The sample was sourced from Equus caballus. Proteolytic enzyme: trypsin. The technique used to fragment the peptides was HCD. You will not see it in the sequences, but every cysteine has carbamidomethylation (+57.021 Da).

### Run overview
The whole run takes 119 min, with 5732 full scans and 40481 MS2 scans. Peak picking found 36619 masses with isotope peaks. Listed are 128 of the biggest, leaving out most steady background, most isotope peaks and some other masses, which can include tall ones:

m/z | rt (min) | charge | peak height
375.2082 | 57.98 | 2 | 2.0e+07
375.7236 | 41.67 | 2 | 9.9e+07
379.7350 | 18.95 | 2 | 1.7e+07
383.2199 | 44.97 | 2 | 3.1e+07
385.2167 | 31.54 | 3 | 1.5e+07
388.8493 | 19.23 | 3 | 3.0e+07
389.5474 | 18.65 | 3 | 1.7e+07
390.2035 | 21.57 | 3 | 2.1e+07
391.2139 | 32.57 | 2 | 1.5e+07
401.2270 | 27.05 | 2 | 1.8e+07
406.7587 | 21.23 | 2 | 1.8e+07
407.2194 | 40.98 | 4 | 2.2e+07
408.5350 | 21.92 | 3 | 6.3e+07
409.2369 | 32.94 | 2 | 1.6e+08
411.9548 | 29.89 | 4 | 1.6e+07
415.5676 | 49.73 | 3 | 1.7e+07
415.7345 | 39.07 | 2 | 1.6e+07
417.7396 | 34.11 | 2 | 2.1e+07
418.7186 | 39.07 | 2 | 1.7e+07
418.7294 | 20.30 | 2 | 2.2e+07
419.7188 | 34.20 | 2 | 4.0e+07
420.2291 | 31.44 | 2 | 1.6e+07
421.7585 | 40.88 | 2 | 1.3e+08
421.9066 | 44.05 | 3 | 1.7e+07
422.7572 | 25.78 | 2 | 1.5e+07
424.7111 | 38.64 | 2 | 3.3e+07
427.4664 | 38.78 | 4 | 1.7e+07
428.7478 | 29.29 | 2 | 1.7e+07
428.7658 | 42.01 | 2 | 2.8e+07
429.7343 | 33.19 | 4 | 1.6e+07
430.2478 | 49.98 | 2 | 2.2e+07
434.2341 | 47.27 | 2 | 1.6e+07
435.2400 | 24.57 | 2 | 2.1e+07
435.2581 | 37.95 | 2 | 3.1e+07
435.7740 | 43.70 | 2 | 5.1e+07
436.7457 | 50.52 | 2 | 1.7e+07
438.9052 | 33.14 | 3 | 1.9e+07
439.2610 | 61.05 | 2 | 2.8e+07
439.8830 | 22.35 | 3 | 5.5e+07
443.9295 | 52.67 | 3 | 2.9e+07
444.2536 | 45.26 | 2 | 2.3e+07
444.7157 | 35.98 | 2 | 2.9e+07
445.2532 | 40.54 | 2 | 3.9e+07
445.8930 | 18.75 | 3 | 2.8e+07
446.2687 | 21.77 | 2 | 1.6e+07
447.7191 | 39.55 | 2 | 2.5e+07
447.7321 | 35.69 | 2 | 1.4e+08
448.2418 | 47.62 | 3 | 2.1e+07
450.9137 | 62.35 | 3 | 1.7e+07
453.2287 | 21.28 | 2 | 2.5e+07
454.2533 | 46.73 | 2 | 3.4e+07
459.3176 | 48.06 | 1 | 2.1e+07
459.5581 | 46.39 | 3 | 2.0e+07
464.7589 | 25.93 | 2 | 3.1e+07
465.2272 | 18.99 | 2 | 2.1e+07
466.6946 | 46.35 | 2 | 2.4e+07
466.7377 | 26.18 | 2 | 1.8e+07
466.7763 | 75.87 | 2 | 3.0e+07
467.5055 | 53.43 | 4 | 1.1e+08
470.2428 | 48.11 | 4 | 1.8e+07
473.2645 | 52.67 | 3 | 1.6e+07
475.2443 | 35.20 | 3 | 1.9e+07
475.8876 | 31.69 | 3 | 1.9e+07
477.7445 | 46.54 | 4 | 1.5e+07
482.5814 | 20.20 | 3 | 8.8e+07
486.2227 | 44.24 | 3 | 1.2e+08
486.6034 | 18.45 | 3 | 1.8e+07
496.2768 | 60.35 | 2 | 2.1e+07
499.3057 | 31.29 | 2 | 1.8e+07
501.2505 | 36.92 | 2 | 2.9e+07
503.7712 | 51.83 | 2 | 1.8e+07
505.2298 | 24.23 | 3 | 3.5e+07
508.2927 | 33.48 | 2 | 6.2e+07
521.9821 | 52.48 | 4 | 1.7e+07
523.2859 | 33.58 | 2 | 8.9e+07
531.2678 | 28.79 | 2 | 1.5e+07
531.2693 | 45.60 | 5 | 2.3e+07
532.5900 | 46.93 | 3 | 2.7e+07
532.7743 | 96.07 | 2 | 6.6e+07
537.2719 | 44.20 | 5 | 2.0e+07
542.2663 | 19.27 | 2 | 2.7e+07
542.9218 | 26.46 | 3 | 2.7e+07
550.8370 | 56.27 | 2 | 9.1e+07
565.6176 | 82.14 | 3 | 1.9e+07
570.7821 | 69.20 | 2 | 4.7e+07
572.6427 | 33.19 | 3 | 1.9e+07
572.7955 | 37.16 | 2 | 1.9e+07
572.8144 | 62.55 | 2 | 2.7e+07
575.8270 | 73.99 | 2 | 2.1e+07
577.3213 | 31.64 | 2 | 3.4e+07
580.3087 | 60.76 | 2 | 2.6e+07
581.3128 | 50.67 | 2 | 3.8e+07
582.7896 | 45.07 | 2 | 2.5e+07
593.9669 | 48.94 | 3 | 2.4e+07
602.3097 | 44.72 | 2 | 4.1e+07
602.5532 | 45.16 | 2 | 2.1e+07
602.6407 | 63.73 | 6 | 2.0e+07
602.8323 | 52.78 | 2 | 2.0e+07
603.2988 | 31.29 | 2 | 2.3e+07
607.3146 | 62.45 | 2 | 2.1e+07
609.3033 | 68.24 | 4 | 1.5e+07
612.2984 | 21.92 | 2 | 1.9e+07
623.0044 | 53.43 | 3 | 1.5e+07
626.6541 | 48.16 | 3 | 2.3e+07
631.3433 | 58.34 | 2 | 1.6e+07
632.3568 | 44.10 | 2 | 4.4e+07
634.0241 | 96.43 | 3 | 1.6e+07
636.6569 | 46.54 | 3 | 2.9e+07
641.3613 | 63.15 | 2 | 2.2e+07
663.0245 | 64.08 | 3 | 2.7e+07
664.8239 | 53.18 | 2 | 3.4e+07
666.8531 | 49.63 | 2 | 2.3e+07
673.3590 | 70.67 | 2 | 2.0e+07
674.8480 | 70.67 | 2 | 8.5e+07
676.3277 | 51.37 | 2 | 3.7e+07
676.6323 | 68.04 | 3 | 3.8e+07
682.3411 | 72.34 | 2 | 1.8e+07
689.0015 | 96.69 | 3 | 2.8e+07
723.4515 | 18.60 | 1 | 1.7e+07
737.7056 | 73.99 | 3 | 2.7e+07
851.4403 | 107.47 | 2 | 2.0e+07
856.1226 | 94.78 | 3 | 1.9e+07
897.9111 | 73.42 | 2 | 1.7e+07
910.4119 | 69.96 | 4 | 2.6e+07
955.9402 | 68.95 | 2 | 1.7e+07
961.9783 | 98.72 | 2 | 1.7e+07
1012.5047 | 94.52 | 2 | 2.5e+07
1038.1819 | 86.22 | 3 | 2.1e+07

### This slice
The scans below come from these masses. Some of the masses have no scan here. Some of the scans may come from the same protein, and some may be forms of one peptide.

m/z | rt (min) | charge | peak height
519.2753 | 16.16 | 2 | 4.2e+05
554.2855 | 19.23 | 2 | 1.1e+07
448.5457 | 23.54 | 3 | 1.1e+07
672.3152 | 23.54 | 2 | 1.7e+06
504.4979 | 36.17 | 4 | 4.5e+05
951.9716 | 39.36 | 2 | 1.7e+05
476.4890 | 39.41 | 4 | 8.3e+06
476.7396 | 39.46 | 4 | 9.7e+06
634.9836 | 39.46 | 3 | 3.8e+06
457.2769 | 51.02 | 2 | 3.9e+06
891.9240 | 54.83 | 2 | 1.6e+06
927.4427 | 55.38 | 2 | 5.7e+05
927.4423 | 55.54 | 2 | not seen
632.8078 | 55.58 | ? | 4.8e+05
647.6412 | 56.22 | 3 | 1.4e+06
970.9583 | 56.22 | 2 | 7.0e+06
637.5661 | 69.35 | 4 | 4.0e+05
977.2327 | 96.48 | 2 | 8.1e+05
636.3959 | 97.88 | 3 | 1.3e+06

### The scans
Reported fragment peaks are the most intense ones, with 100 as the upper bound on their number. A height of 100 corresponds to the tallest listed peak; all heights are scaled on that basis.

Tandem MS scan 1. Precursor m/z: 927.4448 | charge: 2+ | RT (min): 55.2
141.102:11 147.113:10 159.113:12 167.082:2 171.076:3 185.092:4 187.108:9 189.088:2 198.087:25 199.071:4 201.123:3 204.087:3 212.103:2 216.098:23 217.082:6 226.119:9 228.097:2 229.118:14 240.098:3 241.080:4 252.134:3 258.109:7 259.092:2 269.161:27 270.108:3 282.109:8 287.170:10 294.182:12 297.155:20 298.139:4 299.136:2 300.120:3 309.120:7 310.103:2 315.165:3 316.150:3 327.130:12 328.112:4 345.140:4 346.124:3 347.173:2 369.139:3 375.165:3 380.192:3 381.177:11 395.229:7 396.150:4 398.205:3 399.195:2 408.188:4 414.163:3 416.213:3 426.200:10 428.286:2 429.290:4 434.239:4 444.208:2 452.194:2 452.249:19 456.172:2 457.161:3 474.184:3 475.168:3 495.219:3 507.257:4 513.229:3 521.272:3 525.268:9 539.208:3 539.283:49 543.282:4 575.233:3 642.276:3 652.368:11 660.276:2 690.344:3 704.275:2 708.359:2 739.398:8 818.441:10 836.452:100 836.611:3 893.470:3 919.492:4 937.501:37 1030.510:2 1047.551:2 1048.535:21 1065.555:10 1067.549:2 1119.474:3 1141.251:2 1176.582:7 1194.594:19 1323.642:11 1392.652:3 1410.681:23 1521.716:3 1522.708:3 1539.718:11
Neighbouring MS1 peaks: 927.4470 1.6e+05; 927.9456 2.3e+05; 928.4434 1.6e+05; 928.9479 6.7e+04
Peptide matches:
- AGSVESEEQTPSISGTFK (0.99)
Protein: protein-glutamine gamma-glutamyltransferase (TGM3, F6YMM5)
Peaks accounted for: y1 at 147.11; int(SV-CO) at 159.11; int(PS-H2O) at 167.08; int(PS) at 185.09; int(SV) at 187.11; int(ES-CO) at 189.09; b3-H2O at 198.09; int(ES-H2O) at 199.07; int(SI) at 201.12; b3 at 216.10; int(ES) at 217.08; int(VE) at 229.12; int(EQ-H2O) at 240.10; int(EE-H2O) at 241.08; int(EQ) at 258.11; int(EE) at 259.09; a4 at 287.17; y2 at 294.18; b4-H2O at 297.16; int(SVE-H2O) at 298.14; b4 at 315.17; int(SVE) at 316.15; int(ESE-H2O) at 328.11; int(ESE) at 346.12; y3 at 395.23; a5 at 416.21; b5-H2O at 426.20; y4-H2O at 434.24; b5 at 444.21; y4 at 452.25; int(SEEQ) at 474.18; int(ESEE) at 475.17; b6-H2O at 513.23; y5-H2O at 521.27; y5 at 539.28; b7-H2O at 642.28; y6 at 652.37; b7 at 660.28; y7 at 739.40; y8-H2O at 818.44; y8 at 836.45; y9-H2O at 919.49; y9 at 937.50; y10-H2O at 1047.55; y10-NH3 at 1048.54; y10 at 1065.56; y11-H2O at 1176.58; y11 at 1194.59; y12 at 1323.64; y13-H2O at 1392.65; y13 at 1410.68; y14-H2O at 1521.72; y14-H2O 13C at 1522.71; y14 at 1539.72

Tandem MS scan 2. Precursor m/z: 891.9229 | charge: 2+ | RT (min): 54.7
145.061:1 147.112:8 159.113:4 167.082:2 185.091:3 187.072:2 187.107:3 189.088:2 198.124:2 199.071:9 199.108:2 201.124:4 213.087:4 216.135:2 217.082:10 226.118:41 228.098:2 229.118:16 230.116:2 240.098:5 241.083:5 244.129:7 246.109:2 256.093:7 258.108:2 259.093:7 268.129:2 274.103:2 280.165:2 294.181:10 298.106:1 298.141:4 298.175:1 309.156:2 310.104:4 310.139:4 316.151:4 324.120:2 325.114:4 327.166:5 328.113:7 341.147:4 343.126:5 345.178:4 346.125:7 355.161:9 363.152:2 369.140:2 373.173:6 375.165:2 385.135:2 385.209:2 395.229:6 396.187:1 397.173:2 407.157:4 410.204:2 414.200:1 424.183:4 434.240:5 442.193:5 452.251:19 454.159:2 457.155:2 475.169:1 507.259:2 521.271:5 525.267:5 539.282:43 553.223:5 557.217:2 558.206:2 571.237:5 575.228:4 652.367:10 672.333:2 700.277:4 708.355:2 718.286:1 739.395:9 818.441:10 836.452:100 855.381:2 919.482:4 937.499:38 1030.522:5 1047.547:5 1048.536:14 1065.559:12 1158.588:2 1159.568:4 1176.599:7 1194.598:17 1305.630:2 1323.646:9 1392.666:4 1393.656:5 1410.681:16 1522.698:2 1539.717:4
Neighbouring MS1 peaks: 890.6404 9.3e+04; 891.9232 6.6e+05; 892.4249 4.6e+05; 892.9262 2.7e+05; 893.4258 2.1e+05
Compared with scan 1, this peptide measures about 71.04 Da lighter. Recurring here: scan 1's y7, y8, y9, y10, y11, y12, y13 and y14. Moved by the same mass: that scan's b5 to 373.17 (b4 here).
Peptide matches:
- GSVESEEQTPSISGTFK (0.99)
Protein: protein-glutamine gamma-glutamyltransferase (TGM3, F6YMM5)
Peaks accounted for: b2 at 145.06; y1 at 147.11; int(SV-CO) at 159.11; int(PS-H2O) at 167.08; int(PS) at 185.09; int(SV) at 187.11; int(ES-CO) at 189.09; int(ES-H2O) at 199.07; int(TP) at 199.11; int(SI) at 201.12; a3 at 216.14; int(ES) at 217.08; b3-H2O at 226.12; int(SGT-H2O) at 228.10; int(VE) at 229.12; int(QT) at 230.12; int(EQ-H2O) at 240.10; int(EE-H2O) at 241.08; b3 at 244.13; int(SGT) at 246.11; int(EQ) at 258.11; int(EE) at 259.09; int(PSI-H2O) at 280.17; y2 at 294.18; int(SVE-H2O) at 298.14; int(PSI) at 298.18; int(QTP-H2O) at 309.16; int(SVE) at 316.15; int(QTP) at 327.17; int(ESE-H2O) at 328.11; a4 at 345.18; int(ESE) at 346.13; b4-H2O at 355.16; b4 at 373.17; int(PSIS) at 385.21; y3 at 395.23; int(QTPS) at 414.20; y4-H2O at 434.24; b5-H2O at 442.19; y4 at 452.25; int(ESEE) at 475.17; y5-H2O at 521.27; y5 at 539.28; b6-H2O at 571.24; y6 at 652.37; b7-H2O at 700.28; b7 at 718.29; y7 at 739.40; y8-H2O at 818.44; y8 at 836.45; y9-H2O at 919.48; y9 at 937.50; y10-H2O at 1047.55; y10-NH3 at 1048.54; y10 at 1065.56; y11-H2O at 1176.60; y11 at 1194.60; y12-H2O at 1305.63; y12 at 1323.65; y13-H2O at 1392.67; y13-NH3 at 1393.66; y13 at 1410.68; y14-NH3 at 1522.70; y14 at 1539.72

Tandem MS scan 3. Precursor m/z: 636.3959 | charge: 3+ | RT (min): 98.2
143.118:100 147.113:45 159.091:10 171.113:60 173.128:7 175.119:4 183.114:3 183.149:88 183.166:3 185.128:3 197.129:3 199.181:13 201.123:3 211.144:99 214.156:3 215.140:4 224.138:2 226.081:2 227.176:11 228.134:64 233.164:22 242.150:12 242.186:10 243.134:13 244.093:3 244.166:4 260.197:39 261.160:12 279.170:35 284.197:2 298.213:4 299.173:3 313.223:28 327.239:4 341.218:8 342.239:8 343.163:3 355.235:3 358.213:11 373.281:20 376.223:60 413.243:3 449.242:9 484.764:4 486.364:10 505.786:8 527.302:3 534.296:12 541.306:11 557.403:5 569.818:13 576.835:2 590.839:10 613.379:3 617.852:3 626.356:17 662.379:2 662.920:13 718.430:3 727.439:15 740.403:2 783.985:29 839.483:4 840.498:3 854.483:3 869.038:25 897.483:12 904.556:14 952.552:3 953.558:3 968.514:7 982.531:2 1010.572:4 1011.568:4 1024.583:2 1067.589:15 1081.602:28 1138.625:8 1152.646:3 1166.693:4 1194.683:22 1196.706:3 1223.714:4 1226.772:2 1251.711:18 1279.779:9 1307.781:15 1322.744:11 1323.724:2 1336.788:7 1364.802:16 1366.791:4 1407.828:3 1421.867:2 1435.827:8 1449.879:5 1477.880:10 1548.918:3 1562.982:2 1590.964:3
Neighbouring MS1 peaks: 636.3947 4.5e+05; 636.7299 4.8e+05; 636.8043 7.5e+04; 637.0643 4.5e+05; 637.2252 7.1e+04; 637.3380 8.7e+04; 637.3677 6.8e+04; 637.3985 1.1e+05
Peptide matches:
- VAGILEVGREVNLALLLK (0.95)
Protein: protein-glutamine gamma-glutamyltransferase (TGM3, F6YMM5)
Peaks accounted for: a2 at 143.12; y1 at 147.11; b2 at 171.11; b3 at 228.13; int(AGI) at 242.15; y2-H2O at 242.19; y2 at 260.20; int(GIL) at 284.20; int(LAL) at 298.21; int(NLA) at 299.17; a4 at 313.22; b4 at 341.22; int(EVN) at 343.16; int(AGIL) at 355.24; y3 at 373.28; int(GILE) at 413.24; y4 at 486.36; y5 at 557.40; y11++ at 613.38; y12++ at 662.92; y13-H2O++ at 718.43; y13++ at 727.44; y14++ at 783.99; y16++ at 869.04; y17++ at 904.56; b10 at 1024.58

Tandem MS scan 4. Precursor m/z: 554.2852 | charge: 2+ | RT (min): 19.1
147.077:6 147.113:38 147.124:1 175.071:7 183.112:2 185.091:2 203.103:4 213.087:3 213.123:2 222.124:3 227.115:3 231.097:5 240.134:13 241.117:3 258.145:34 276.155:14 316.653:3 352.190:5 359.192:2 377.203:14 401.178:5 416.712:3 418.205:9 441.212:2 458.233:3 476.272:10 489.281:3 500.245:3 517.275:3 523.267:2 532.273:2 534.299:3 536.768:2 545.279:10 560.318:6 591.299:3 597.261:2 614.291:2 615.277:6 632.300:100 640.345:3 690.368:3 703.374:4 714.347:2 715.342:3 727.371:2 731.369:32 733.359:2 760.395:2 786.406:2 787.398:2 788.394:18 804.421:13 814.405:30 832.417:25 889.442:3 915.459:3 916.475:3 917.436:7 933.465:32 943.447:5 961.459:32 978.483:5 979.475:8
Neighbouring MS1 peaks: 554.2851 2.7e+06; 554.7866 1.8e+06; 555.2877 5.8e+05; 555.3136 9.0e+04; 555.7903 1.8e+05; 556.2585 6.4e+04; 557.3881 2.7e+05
Peptide matches:
- SSSRVDVTEK (0.99)
Protein: protein-glutamine gamma-glutamyltransferase (TGM3, F6YMM5)
Peaks accounted for: a2 at 147.08; y1 at 147.11; b2 at 175.07; int(TE-CO) at 203.10; int(TE-H2O) at 213.09; int(TE) at 231.10; y2-H2O at 258.15; y2 at 276.16; b6++ at 316.65; y3-H2O at 359.19; y3 at 377.20; b4-NH3 at 401.18; b8++ at 416.71; b4 at 418.21; int(SRVD) at 458.23; y4 at 476.27; a5 at 489.28; b5-NH3 at 500.25; b5 at 517.28; prec-H2O++ at 545.28; y5 at 591.30; b6-H2O at 614.29; b6-NH3 at 615.28; b6 at 632.30; y6 at 690.37; a7 at 703.37; b7-NH3 at 714.35; b7 at 731.37; a8 at 804.42; b8-H2O at 814.41; b8 at 832.42; y8-NH3 at 916.48; a9 at 933.47; b9-H2O at 943.45; b9 at 961.46

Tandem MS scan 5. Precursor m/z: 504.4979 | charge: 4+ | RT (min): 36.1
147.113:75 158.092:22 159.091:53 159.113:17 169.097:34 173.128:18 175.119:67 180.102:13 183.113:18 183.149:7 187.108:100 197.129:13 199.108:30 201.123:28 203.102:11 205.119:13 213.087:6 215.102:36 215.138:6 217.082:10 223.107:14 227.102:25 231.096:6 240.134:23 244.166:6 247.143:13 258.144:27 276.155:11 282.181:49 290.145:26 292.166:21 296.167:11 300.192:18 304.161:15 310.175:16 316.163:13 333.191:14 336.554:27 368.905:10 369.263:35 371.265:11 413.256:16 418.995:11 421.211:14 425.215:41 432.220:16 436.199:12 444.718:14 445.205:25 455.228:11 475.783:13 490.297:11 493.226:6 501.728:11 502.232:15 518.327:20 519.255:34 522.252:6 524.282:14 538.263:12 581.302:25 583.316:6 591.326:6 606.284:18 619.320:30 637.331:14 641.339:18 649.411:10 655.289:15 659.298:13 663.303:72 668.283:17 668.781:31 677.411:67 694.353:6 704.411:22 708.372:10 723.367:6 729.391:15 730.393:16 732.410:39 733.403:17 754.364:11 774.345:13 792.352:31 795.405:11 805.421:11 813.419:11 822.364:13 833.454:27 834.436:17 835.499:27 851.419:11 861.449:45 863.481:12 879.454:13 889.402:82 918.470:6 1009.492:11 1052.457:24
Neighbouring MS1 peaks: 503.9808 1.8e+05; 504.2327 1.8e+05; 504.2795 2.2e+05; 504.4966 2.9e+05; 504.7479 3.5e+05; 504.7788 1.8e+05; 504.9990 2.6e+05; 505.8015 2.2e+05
Peptide matches:
- VDVTEKYKYPEGSSQER (0.99)
Protein: protein-glutamine gamma-glutamyltransferase (TGM3, F6YMM5)
Peaks accounted for: y1-NH3 at 158.09; y1 at 175.12; a2 at 187.11; b2 at 215.10; y2 at 304.16; int(EKY) at 421.21; y3 at 432.22; y8-H2O++ at 436.20; y8++ at 445.21; int(YKY) at 455.23; y4 at 519.26; int(TEKY) at 522.25; y5 at 606.28; y6 at 663.30; y7-H2O at 774.35; y7 at 792.35; y8 at 889.40; y9 at 1052.46

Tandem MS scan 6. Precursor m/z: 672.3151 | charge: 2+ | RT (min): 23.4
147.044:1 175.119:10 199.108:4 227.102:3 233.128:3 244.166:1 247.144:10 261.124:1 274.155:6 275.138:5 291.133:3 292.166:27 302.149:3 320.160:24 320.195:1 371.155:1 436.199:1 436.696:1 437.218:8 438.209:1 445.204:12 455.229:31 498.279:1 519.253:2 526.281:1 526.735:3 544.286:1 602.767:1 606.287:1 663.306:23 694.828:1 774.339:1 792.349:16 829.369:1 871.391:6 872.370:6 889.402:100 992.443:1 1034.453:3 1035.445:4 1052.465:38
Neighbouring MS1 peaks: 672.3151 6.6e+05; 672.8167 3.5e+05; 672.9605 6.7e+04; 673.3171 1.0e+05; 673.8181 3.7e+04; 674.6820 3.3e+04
Relative to scan 5, this peptide measures about 671.35 Da lighter. Shared peaks include that scan's y1, y4, y5, y6, y7, y8, y8++ and y9.
Peptide matches:
- YKYPEGSSQER (0.99)
Protein: protein-glutamine gamma-glutamyltransferase (TGM3, F6YMM5)
Peaks accounted for: y1 at 175.12; int(PE-CO) at 199.11; int(PE) at 227.10; int(YP-CO) at 233.13; int(YP) at 261.12; b2-H2O at 274.16; b2-NH3 at 275.14; b2 at 292.17; int(PEGS) at 371.16; y8-H2O++ at 436.20; y8-H2O++ 13C at 436.70; b3-H2O at 437.22; y8++ at 445.20; b3 at 455.23; y4 at 519.25; y9++ at 526.74; y5 at 606.29; y6 at 663.31; y7-H2O at 774.34; y7 at 792.35; y8-H2O at 871.39; y8-NH3 at 872.37; y8 at 889.40; y9-H2O at 1034.45; y9-NH3 at 1035.45; y9 at 1052.47

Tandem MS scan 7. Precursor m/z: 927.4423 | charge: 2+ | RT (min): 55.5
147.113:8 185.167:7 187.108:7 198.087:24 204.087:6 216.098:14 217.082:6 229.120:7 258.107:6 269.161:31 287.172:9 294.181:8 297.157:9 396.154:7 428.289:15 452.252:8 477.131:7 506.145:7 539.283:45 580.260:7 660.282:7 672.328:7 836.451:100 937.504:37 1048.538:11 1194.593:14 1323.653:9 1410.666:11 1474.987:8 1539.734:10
The same precursor as scan 1 and at about the same time. The peaks in common include scan 1's y4, y5, y8, y9, y11, y12, y13 and y14.
Peptide matches:
- AGSVESEEQTPSISGTFK (0.99)
Protein: protein-glutamine gamma-glutamyltransferase (TGM3, F6YMM5)
Peaks accounted for: y1 at 147.11; int(SV) at 187.11; b3-H2O at 198.09; b3 at 216.10; int(ES) at 217.08; int(VE) at 229.12; int(EQ) at 258.11; y2 at 294.18; b4-H2O at 297.16; y4 at 452.25; y5 at 539.28; b7 at 660.28; y8 at 836.45; y9 at 937.50; y10-NH3 at 1048.54; y11 at 1194.59; y12 at 1323.65; y13 at 1410.67; y14 at 1539.73

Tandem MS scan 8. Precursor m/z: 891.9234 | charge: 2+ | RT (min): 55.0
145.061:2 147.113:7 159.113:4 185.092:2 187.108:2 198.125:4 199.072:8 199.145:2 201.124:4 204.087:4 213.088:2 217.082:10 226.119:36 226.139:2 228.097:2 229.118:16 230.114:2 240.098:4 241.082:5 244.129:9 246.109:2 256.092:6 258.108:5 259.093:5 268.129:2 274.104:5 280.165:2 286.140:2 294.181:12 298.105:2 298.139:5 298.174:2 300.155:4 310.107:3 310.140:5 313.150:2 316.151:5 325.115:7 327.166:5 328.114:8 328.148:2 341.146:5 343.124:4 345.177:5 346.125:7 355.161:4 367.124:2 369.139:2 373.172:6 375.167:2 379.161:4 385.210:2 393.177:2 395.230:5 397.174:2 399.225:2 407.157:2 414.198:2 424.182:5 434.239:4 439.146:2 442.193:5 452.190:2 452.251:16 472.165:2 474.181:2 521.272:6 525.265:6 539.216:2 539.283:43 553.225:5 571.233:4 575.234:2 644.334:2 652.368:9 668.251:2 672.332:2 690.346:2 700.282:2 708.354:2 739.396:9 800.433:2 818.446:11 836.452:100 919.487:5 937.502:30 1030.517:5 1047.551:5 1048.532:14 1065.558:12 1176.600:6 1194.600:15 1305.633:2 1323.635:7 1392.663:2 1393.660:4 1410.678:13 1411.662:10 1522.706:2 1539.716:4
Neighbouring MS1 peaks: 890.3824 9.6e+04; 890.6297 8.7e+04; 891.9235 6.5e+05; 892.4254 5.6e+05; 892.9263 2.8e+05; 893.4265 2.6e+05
The same precursor as scan 2 and at about the same time. Recurring here: scan 2's y7, y8, y9, y10, y11, y12, y13 and y14.
Peptide matches:
- GSVESEEQTPSISGTFK (0.99)
Protein: protein-glutamine gamma-glutamyltransferase (TGM3, F6YMM5)
Peaks accounted for: b2 at 145.06; y1 at 147.11; int(SV-CO) at 159.11; int(PS) at 185.09; int(SV) at 187.11; int(ES-H2O) at 199.07; int(SI) at 201.12; int(ES) at 217.08; b3-H2O at 226.12; int(SGT-H2O) at 228.10; int(VE) at 229.12; int(QT) at 230.11; int(EQ-H2O) at 240.10; int(EE-H2O) at 241.08; b3 at 244.13; int(SGT) at 246.11; int(EQ) at 258.11; int(EE) at 259.09; int(TPS-H2O) at 268.13; int(PSI-H2O) at 280.17; int(TPS) at 286.14; y2 at 294.18; int(SVE-H2O) at 298.14; int(PSI) at 298.17; int(SVE) at 316.15; int(QTP) at 327.17; int(ESE-H2O) at 328.11; a4 at 345.18; int(ESE) at 346.13; b4-H2O at 355.16; b4 at 373.17; int(PSIS) at 385.21; int(SGTF) at 393.18; y3 at 395.23; int(TPSI) at 399.23; int(QTPS) at 414.20; y4-H2O at 434.24; b5-H2O at 442.19; y4 at 452.25; int(SEEQ) at 474.18; y5-H2O at 521.27; y5 at 539.28; b6-H2O at 571.23; y6 at 652.37; b7-H2O at 700.28; y7 at 739.40; y8-H2O at 818.45; y8 at 836.45; y9-H2O at 919.49; y9 at 937.50; y10-H2O at 1047.55; y10-NH3 at 1048.53; y10 at 1065.56; y11-H2O at 1176.60; y11 at 1194.60; y12-H2O at 1305.63; y12 at 1323.64; y13-H2O at 1392.66; y13-NH3 at 1393.66; y13 at 1410.68; y14-NH3 at 1522.71; y14 at 1539.72

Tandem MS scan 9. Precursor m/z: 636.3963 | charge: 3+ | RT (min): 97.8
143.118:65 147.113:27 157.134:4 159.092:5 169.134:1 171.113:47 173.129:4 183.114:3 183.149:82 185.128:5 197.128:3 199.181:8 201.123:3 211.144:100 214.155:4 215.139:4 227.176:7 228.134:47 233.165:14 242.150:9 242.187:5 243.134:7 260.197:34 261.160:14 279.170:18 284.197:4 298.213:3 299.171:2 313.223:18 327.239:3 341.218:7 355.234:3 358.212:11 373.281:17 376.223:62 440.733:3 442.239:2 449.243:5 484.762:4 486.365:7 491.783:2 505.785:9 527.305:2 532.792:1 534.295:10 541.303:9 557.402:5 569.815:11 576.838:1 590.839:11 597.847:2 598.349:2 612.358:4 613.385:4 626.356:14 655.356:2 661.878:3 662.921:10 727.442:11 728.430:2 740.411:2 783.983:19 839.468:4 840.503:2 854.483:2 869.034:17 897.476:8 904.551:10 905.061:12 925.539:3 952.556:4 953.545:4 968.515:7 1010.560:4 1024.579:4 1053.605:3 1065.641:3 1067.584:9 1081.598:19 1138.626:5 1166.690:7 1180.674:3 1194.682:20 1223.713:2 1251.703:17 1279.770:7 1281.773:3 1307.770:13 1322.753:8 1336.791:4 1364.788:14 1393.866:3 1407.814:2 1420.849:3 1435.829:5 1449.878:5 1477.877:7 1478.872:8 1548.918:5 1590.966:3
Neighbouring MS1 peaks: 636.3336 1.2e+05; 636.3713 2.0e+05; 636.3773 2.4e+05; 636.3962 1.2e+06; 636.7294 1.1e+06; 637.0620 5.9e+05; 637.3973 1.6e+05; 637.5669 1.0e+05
The same precursor as scan 3 and at about the same time. Shared peaks include that scan's y4, y5, y11++, y12++, y13++, y14++, y16++ and y17++.
Peptide matches:
- VAGILEVGREVNLALLLK (0.95)
Protein: protein-glutamine gamma-glutamyltransferase (TGM3, F6YMM5)
Peaks accounted for: a2 at 143.12; y1 at 147.11; b2 at 171.11; b3 at 228.13; int(AGI) at 242.15; y2-H2O at 242.19; y2 at 260.20; int(GIL) at 284.20; int(LAL) at 298.21; int(NLA) at 299.17; a4 at 313.22; b4 at 341.22; int(AGIL) at 355.23; y3 at 373.28; int(EVGR) at 442.24; y4 at 486.37; y5 at 557.40; y11++ at 613.39; y12++ at 662.92; y13++ at 727.44; y14++ at 783.98; y16++ at 869.03; y17++ at 904.55; b10 at 1024.58

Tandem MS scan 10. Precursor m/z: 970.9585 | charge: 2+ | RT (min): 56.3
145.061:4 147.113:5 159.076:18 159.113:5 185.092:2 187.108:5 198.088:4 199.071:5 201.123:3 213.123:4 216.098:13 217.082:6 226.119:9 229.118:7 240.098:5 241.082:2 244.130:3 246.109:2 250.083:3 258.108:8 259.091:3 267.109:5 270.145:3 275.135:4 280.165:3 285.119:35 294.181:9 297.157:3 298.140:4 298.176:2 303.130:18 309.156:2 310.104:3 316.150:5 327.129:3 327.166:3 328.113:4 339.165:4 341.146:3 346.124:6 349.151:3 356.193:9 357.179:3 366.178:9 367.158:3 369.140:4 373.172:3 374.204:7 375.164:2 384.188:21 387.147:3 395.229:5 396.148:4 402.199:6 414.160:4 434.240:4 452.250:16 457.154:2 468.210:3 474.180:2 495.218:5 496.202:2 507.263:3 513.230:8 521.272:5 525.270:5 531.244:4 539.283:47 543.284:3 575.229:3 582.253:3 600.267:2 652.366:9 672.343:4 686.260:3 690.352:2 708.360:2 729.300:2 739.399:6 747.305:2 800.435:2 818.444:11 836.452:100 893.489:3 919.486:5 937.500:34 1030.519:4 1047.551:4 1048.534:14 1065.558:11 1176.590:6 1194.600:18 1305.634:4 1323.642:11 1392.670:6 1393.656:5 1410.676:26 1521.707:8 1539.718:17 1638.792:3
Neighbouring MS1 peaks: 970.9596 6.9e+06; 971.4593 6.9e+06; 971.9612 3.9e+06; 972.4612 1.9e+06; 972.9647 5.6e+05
Compared with scan 1, this peptide measures about 87.03 Da heavier. Recurring here: that scan's y7, y8, y9, y10, y11, y12, y13 and y14. Shifted by that mass: scan 1's b3 to 303.13 (b4 here), b4 to 402.20 (b5 here), b5 to 531.24 (b6 here).
Peptide matches:
- SAGSVESEEQTPSISGTFK (0.99)
Protein: protein-glutamine gamma-glutamyltransferase (TGM3, F6YMM5)
Peaks accounted for: int(GS) at 145.06; y1 at 147.11; b2 at 159.08; int(SV-CO) at 159.11; int(PS) at 185.09; int(SV) at 187.11; b3-H2O at 198.09; int(ES-H2O) at 199.07; int(SI) at 201.12; b3 at 216.10; int(ES) at 217.08; int(GSV-H2O) at 226.12; int(VE) at 229.12; int(EQ-H2O) at 240.10; int(EE-H2O) at 241.08; int(GSV) at 244.13; int(SGT) at 246.11; int(EQ) at 258.11; int(EE) at 259.09; a4 at 275.14; int(PSI-H2O) at 280.17; b4-H2O at 285.12; y2 at 294.18; int(SVE-H2O) at 298.14; int(PSI) at 298.18; b4 at 303.13; int(QTP-H2O) at 309.16; int(SVE) at 316.15; int(QTP) at 327.17; int(ESE-H2O) at 328.11; int(ESE) at 346.12; int(GSVE) at 373.17; a5 at 374.20; b5-H2O at 384.19; y3 at 395.23; b5 at 402.20; y4-H2O at 434.24; y4 at 452.25; int(SEEQ) at 474.18; b6-H2O at 513.23; y5-H2O at 521.27; b6 at 531.24; y5 at 539.28; b7-H2O at 600.27; y6 at 652.37; b8-H2O at 729.30; y7 at 739.40; y8-H2O at 818.44; y8 at 836.45; y9-H2O at 919.49; y9 at 937.50; y10-H2O at 1047.55; y10-NH3 at 1048.53; y10 at 1065.56; y11-H2O at 1176.59; y11 at 1194.60; y12-H2O at 1305.63; y12 at 1323.64; y13-H2O at 1392.67; y13-NH3 at 1393.66; y13 at 1410.68; y14-H2O at 1521.71; y14 at 1539.72; y15 at 1638.79

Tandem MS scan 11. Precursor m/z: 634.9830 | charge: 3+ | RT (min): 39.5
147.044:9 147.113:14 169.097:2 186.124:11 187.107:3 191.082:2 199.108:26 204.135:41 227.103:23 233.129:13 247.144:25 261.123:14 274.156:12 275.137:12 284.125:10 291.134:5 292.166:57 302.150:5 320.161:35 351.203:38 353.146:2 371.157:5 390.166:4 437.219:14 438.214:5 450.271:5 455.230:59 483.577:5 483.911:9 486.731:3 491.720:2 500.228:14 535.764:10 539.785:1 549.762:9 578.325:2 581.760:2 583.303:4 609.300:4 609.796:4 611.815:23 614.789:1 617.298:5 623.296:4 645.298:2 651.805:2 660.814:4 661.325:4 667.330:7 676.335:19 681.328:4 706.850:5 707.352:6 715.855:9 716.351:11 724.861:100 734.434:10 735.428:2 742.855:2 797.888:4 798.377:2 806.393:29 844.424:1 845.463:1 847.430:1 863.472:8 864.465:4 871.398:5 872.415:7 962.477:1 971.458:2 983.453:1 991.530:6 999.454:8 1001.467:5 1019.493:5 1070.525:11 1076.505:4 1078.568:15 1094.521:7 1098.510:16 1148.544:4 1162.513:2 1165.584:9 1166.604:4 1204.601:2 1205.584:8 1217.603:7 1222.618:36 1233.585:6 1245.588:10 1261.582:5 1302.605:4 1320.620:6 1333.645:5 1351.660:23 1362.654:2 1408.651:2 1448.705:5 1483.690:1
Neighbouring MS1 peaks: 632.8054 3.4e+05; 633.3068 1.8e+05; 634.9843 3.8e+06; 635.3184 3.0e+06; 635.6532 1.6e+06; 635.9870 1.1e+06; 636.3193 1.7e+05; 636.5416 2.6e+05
Compared with scan 6, this peptide measures about 559.31 Da heavier. Recurring here: scan 6's b2 and b3. Shifted by that mass: scan 6's y1 to 734.43 (y6 here), y4 to 1078.57 (y9 here), y5 to 1165.58 (y10 here), y6 to 1222.62 (y11 here), y7 to 1351.66 (y12 here).
Peptide matches:
- YKYPEGSSQERQVFGK (0.99)
Protein: protein-glutamine gamma-glutamyltransferase (TGM3, F6YMM5)
Peaks accounted for: y1 at 147.11; y2-H2O at 186.12; y2-NH3 at 187.11; int(PE-CO) at 199.11; y2 at 204.14; int(PE) at 227.10; int(YP-CO) at 233.13; int(VF) at 247.14; int(YP) at 261.12; b2-H2O at 274.16; b2-NH3 at 275.14; int(PEG) at 284.13; b2 at 292.17; y3 at 351.20; int(PEGS) at 371.16; int(YPE) at 390.17; b3-H2O at 437.22; y4 at 450.27; b3 at 455.23; y13+++ at 483.58; y13+++ 13C at 483.91; y9++ at 539.79; y5 at 578.33; y10++ at 583.30; y11++ at 611.82; y12-H2O++ at 667.33; y12++ at 676.34; b5 at 681.33; y13-H2O++ at 715.86; y13-NH3++ at 716.35; y13++ at 724.86; y6 at 734.43; y14-NH3++ at 797.89; y14++ at 806.39; y7-H2O at 845.46; y7 at 863.47; y8 at 991.53; y9 at 1078.57; y10 at 1165.58; y11-H2O at 1204.60; y11-NH3 at 1205.58; y11 at 1222.62; y12-H2O at 1333.65; y12 at 1351.66; y13 at 1448.71

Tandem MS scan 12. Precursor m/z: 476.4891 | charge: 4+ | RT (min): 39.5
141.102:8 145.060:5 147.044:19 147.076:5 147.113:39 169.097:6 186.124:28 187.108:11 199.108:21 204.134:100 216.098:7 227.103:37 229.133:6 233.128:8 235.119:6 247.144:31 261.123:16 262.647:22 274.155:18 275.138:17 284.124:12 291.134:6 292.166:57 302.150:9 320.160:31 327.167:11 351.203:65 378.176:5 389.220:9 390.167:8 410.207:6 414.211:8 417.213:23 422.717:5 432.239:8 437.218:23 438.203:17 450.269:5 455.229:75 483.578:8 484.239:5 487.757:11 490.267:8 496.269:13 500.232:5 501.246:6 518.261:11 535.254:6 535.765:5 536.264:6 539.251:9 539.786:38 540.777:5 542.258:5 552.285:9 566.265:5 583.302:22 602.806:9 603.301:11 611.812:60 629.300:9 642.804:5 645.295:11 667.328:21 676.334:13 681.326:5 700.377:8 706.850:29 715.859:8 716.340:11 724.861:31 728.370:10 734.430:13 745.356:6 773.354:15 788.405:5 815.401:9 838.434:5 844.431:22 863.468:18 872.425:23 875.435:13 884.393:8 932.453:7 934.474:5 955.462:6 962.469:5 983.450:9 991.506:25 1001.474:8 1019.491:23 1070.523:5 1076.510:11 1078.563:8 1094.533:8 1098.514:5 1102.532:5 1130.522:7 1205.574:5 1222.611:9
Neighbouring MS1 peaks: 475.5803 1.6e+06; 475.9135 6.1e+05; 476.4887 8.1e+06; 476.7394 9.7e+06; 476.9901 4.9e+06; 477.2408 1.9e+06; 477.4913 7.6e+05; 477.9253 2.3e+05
Same neutral mass as scan 11, at another charge and at about the same time. The peaks in common include scan 11's y9, y9++, y10++, y11, y11++, y12++, y13++ and y13+++.
Peptide matches:
- YKYPEGSSQERQVFGK (0.99)
Protein: protein-glutamine gamma-glutamyltransferase (TGM3, F6YMM5)
Peaks accounted for: int(GS) at 145.06; y1 at 147.11; y2-H2O at 186.12; y2-NH3 at 187.11; int(PE-CO) at 199.11; y2 at 204.13; int(SQ) at 216.10; int(PE) at 227.10; int(YP-CO) at 233.13; int(VF) at 247.14; int(YP) at 261.12; b2-H2O at 274.16; b2-NH3 at 275.14; int(PEG) at 284.12; b2 at 292.17; y3 at 351.20; int(KYP) at 389.22; int(YPE) at 390.17; int(QER) at 414.21; y7++ at 432.24; b3-H2O at 437.22; b3-NH3 at 438.20; y4 at 450.27; b3 at 455.23; y13+++ at 483.58; y8-NH3++ at 487.76; y8++ at 496.27; int(KYPE) at 518.26; b4-NH3 at 535.25; y9++ at 539.79; b4 at 552.29; y10++ at 583.30; y11-H2O++ at 602.81; y11-NH3++ at 603.30; y11++ at 611.81; y12-H2O++ at 667.33; y12++ at 676.33; b5 at 681.33; y13-H2O++ at 715.86; y13-NH3++ at 716.34; y13++ at 724.86; y6 at 734.43; y7 at 863.47; y9 at 1078.56; y11 at 1222.61

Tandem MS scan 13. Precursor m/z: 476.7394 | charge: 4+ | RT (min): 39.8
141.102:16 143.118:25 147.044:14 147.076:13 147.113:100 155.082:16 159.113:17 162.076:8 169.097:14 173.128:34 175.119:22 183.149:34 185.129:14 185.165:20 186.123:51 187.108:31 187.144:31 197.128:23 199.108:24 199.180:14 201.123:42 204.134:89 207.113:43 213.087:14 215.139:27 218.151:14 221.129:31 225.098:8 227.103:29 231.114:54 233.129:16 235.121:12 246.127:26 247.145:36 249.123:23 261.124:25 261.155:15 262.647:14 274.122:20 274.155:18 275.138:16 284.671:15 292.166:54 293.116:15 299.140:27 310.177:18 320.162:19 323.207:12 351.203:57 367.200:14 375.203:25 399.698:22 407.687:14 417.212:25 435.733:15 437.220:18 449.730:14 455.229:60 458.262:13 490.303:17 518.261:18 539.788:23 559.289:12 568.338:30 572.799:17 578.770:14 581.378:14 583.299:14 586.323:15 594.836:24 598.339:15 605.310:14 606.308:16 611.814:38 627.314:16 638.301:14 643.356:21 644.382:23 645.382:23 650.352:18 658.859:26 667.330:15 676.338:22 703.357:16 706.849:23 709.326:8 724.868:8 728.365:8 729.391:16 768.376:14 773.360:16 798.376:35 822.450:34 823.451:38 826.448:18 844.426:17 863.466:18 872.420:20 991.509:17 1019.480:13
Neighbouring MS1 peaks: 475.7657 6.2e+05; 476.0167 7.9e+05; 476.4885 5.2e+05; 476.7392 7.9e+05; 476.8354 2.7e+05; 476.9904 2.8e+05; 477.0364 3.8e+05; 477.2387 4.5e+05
Peptide matches:
- YKYPEGSSQERQVFGK selected as M+1 (0.99)
Protein: protein-glutamine gamma-glutamyltransferase (TGM3, F6YMM5)
Peaks accounted for: y1 at 147.11; y2-H2O at 186.12; y2-NH3 at 187.11; y2 at 204.13; b2-H2O at 274.16; b2-NH3 at 275.14; b2 at 292.17; y3 at 351.20; int(QVF) at 375.20; b3-H2O at 437.22; b3 at 455.23; b13+++ at 518.26; y9++ at 539.79; y10++ at 583.30; y11++ at 611.81; y12-H2O++ at 667.33; y12++ at 676.34; y13++ at 724.87; y7 at 863.47

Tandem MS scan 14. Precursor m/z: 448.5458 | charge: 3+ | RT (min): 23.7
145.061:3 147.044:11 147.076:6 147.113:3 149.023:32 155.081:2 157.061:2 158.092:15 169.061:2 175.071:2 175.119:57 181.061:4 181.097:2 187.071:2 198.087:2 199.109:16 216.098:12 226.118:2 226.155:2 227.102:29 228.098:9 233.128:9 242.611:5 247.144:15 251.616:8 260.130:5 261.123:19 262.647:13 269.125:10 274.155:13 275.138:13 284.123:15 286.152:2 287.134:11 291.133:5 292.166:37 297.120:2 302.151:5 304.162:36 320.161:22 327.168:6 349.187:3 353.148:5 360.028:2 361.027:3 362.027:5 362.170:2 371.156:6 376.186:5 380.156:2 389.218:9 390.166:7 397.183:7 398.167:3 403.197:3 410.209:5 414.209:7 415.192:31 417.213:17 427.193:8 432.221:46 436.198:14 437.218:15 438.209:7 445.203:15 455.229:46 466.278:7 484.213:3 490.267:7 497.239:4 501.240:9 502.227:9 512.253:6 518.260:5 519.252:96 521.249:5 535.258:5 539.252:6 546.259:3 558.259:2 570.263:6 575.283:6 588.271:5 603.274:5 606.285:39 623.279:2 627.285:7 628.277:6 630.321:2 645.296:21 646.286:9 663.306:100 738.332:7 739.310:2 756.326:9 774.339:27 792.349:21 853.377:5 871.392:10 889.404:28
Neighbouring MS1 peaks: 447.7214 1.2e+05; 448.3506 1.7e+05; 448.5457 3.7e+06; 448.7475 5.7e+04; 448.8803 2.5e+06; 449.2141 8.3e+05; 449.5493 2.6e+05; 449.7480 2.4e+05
The same neutral mass as scan 6, in a different charge state and at about the same time. Recurring here: that scan's b3, y1, y4, y5, y6, y7, y8 and y8++.
Peptide matches:
- YKYPEGSSQER (0.99)
Protein: protein-glutamine gamma-glutamyltransferase (TGM3, F6YMM5)
Peaks accounted for: int(GS) at 145.06; int(SS-CO) at 147.08; int(SS-H2O) at 157.06; y1-NH3 at 158.09; int(EG-H2O) at 169.06; int(SS) at 175.07; y1 at 175.12; int(EG) at 187.07; int(SQ-H2O) at 198.09; int(PE-CO) at 199.11; int(SQ) at 216.10; int(PE) at 227.10; int(YP-CO) at 233.13; y4-NH3++ at 251.62; y4++ at 260.13; int(YP) at 261.12; b2-H2O at 274.16; b2-NH3 at 275.14; int(PEG) at 284.12; y2-H2O at 286.15; y2-NH3 at 287.13; b2 at 292.17; y2 at 304.16; int(PEGS) at 371.16; int(KYP) at 389.22; int(YPE) at 390.17; y3-H2O at 414.21; y3-NH3 at 415.19; y3 at 432.22; y8-H2O++ at 436.20; b3-H2O at 437.22; y8++ at 445.20; b3 at 455.23; y4-H2O at 501.24; y4-NH3 at 502.23; int(KYPE) at 518.26; y4 at 519.25; b4-NH3 at 535.26; y5-H2O at 588.27; y5 at 606.29; y6-H2O at 645.30; y6-NH3 at 646.29; y6 at 663.31; y7-H2O at 774.34; y7 at 792.35; y8-H2O at 871.39; y8 at 889.40

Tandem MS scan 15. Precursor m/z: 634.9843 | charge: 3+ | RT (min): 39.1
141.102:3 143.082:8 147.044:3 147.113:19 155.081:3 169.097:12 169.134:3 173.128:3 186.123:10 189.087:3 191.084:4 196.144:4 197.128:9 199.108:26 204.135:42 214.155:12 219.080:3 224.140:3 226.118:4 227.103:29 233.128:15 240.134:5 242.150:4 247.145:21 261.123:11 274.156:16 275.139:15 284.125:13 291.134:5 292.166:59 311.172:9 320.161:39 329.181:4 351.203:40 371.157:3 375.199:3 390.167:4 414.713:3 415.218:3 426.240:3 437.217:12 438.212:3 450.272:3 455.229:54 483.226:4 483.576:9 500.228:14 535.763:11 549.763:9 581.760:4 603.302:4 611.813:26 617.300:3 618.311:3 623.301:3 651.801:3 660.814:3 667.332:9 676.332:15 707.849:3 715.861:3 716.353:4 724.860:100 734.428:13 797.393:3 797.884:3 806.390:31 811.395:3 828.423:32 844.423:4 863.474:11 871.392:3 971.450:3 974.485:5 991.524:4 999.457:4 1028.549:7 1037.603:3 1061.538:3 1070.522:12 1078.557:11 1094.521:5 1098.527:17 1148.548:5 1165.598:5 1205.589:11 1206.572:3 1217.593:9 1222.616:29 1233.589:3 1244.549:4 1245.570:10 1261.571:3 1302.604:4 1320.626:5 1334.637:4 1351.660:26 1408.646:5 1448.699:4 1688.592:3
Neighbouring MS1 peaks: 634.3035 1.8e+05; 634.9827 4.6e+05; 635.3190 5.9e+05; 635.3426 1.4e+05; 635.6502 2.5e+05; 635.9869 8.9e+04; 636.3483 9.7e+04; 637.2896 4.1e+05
The same neutral mass as scan 12, at another charge and at about the same time. Recurring here: scan 12's y6, y7, y9, y11, y11++, y12++, y13++ and y13+++.
Peptide matches:
- YKYPEGSSQERQVFGK (0.99)
Protein: protein-glutamine gamma-glutamyltransferase (TGM3, F6YMM5)
Peaks accounted for: y1 at 147.11; y2-H2O at 186.12; int(PE-CO) at 199.11; y2 at 204.14; int(PE) at 227.10; int(YP-CO) at 233.13; int(VF) at 247.15; int(YP) at 261.12; b2-H2O at 274.16; b2-NH3 at 275.14; int(PEG) at 284.13; b2 at 292.17; y3 at 351.20; int(PEGS) at 371.16; int(YPE) at 390.17; b3-H2O at 437.22; y4 at 450.27; b3 at 455.23; y13+++ at 483.58; y11-NH3++ at 603.30; y11++ at 611.81; y12-H2O++ at 667.33; y12++ at 676.33; y13-H2O++ at 715.86; y13-NH3++ at 716.35; y13++ at 724.86; y6 at 734.43; y14-H2O++ at 797.39; y14-NH3++ at 797.88; y14++ at 806.39; y7 at 863.47; y8 at 991.52; y9-NH3 at 1061.54; y9 at 1078.56; y10 at 1165.60; y11-NH3 at 1205.59; y11 at 1222.62; y12-NH3 at 1334.64; y12 at 1351.66

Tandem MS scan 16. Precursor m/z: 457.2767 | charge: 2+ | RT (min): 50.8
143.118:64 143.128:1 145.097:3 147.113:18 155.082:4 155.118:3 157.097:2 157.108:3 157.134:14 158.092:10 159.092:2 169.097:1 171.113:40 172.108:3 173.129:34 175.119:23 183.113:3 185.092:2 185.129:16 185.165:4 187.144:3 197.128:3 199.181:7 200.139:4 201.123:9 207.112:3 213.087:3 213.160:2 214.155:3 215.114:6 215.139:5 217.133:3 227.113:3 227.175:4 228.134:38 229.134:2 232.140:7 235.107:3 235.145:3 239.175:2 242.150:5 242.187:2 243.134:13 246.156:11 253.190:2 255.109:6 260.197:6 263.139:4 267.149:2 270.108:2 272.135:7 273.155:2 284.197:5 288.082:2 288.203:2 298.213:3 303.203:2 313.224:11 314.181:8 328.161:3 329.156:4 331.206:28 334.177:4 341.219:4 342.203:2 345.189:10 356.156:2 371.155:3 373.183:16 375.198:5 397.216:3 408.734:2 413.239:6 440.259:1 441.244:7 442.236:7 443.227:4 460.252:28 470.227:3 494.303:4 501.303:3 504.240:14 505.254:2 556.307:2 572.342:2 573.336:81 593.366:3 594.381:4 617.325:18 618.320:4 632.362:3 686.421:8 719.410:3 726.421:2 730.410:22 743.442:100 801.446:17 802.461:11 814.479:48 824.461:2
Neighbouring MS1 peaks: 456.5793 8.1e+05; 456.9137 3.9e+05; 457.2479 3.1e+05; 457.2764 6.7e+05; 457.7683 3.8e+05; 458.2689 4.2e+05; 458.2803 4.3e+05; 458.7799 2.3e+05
Compared with scan 3, this peptide measures about 993.63 Da lighter. Recurring here: that scan's b2, b3 and b4.
Peptide matches:
- VAGILEVGR (0.99)
Protein: protein-glutamine gamma-glutamyltransferase (TGM3, F6YMM5)
Peaks accounted for: a2 at 143.12; int(VG) at 157.10; y1-H2O at 157.11; y1-NH3 at 158.09; b2 at 171.11; y1 at 175.12; int(IL-CO) at 199.18; a3 at 200.14; y2-NH3 at 215.11; int(LE-CO) at 215.14; int(IL) at 227.18; b3 at 228.13; y2 at 232.14; int(AGI) at 242.15; int(LE) at 243.13; int(GIL) at 284.20; a4 at 313.22; y3-NH3 at 314.18; y3 at 331.21; b4 at 341.22; int(LEV) at 342.20; int(GILE) at 413.24; y4-H2O at 442.24; y4-NH3 at 443.23; y4 at 460.25; y5-NH3 at 556.31; y5 at 573.34; y6 at 686.42; y7-NH3 at 726.42; y7 at 743.44; y8 at 814.48
Probable second peptide in the scan: LALLEEAR (2+), giving b2 at 185.13; y2 at 246.16; b3 at 298.21; y3 at 375.20; y4 at 504.24; y5 at 617.33; y6 at 730.41; y7 at 801.45

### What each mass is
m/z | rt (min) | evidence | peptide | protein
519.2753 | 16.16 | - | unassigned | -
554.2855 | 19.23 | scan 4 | SSSRVDVTEK | TGM3
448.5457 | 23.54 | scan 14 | YKYPEGSSQER | TGM3
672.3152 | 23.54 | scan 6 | YKYPEGSSQER | TGM3
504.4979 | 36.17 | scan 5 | VDVTEKYKYPEGSSQER | TGM3
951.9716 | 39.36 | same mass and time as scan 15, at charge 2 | YKYPEGSSQERQVFGK | TGM3
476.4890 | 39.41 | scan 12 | YKYPEGSSQERQVFGK | TGM3
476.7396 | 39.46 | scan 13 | YKYPEGSSQERQVFGK selected as M+1 | TGM3
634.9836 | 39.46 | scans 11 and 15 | YKYPEGSSQERQVFGK | TGM3
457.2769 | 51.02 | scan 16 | VAGILEVGR | TGM3
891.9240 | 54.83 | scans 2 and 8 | GSVESEEQTPSISGTFK | TGM3
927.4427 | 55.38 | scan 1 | AGSVESEEQTPSISGTFK | TGM3
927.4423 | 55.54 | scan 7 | AGSVESEEQTPSISGTFK | TGM3
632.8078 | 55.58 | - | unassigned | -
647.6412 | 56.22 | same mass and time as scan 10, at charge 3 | SAGSVESEEQTPSISGTFK | TGM3
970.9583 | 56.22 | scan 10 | SAGSVESEEQTPSISGTFK | TGM3
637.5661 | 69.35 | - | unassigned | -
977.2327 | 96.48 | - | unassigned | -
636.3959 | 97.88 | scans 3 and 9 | VAGILEVGREVNLALLLK | TGM3

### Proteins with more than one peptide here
- Scans 1, 2, 3, 4, 5, 6, 7, 8, 9, 10, 11, 12, 13, 14, 15 and 16: 9 peptides of protein-glutamine gamma-glutamyltransferase (TGM3, F6YMM5). These scans cover residues 431-456 and 471-507 of its 694 residues.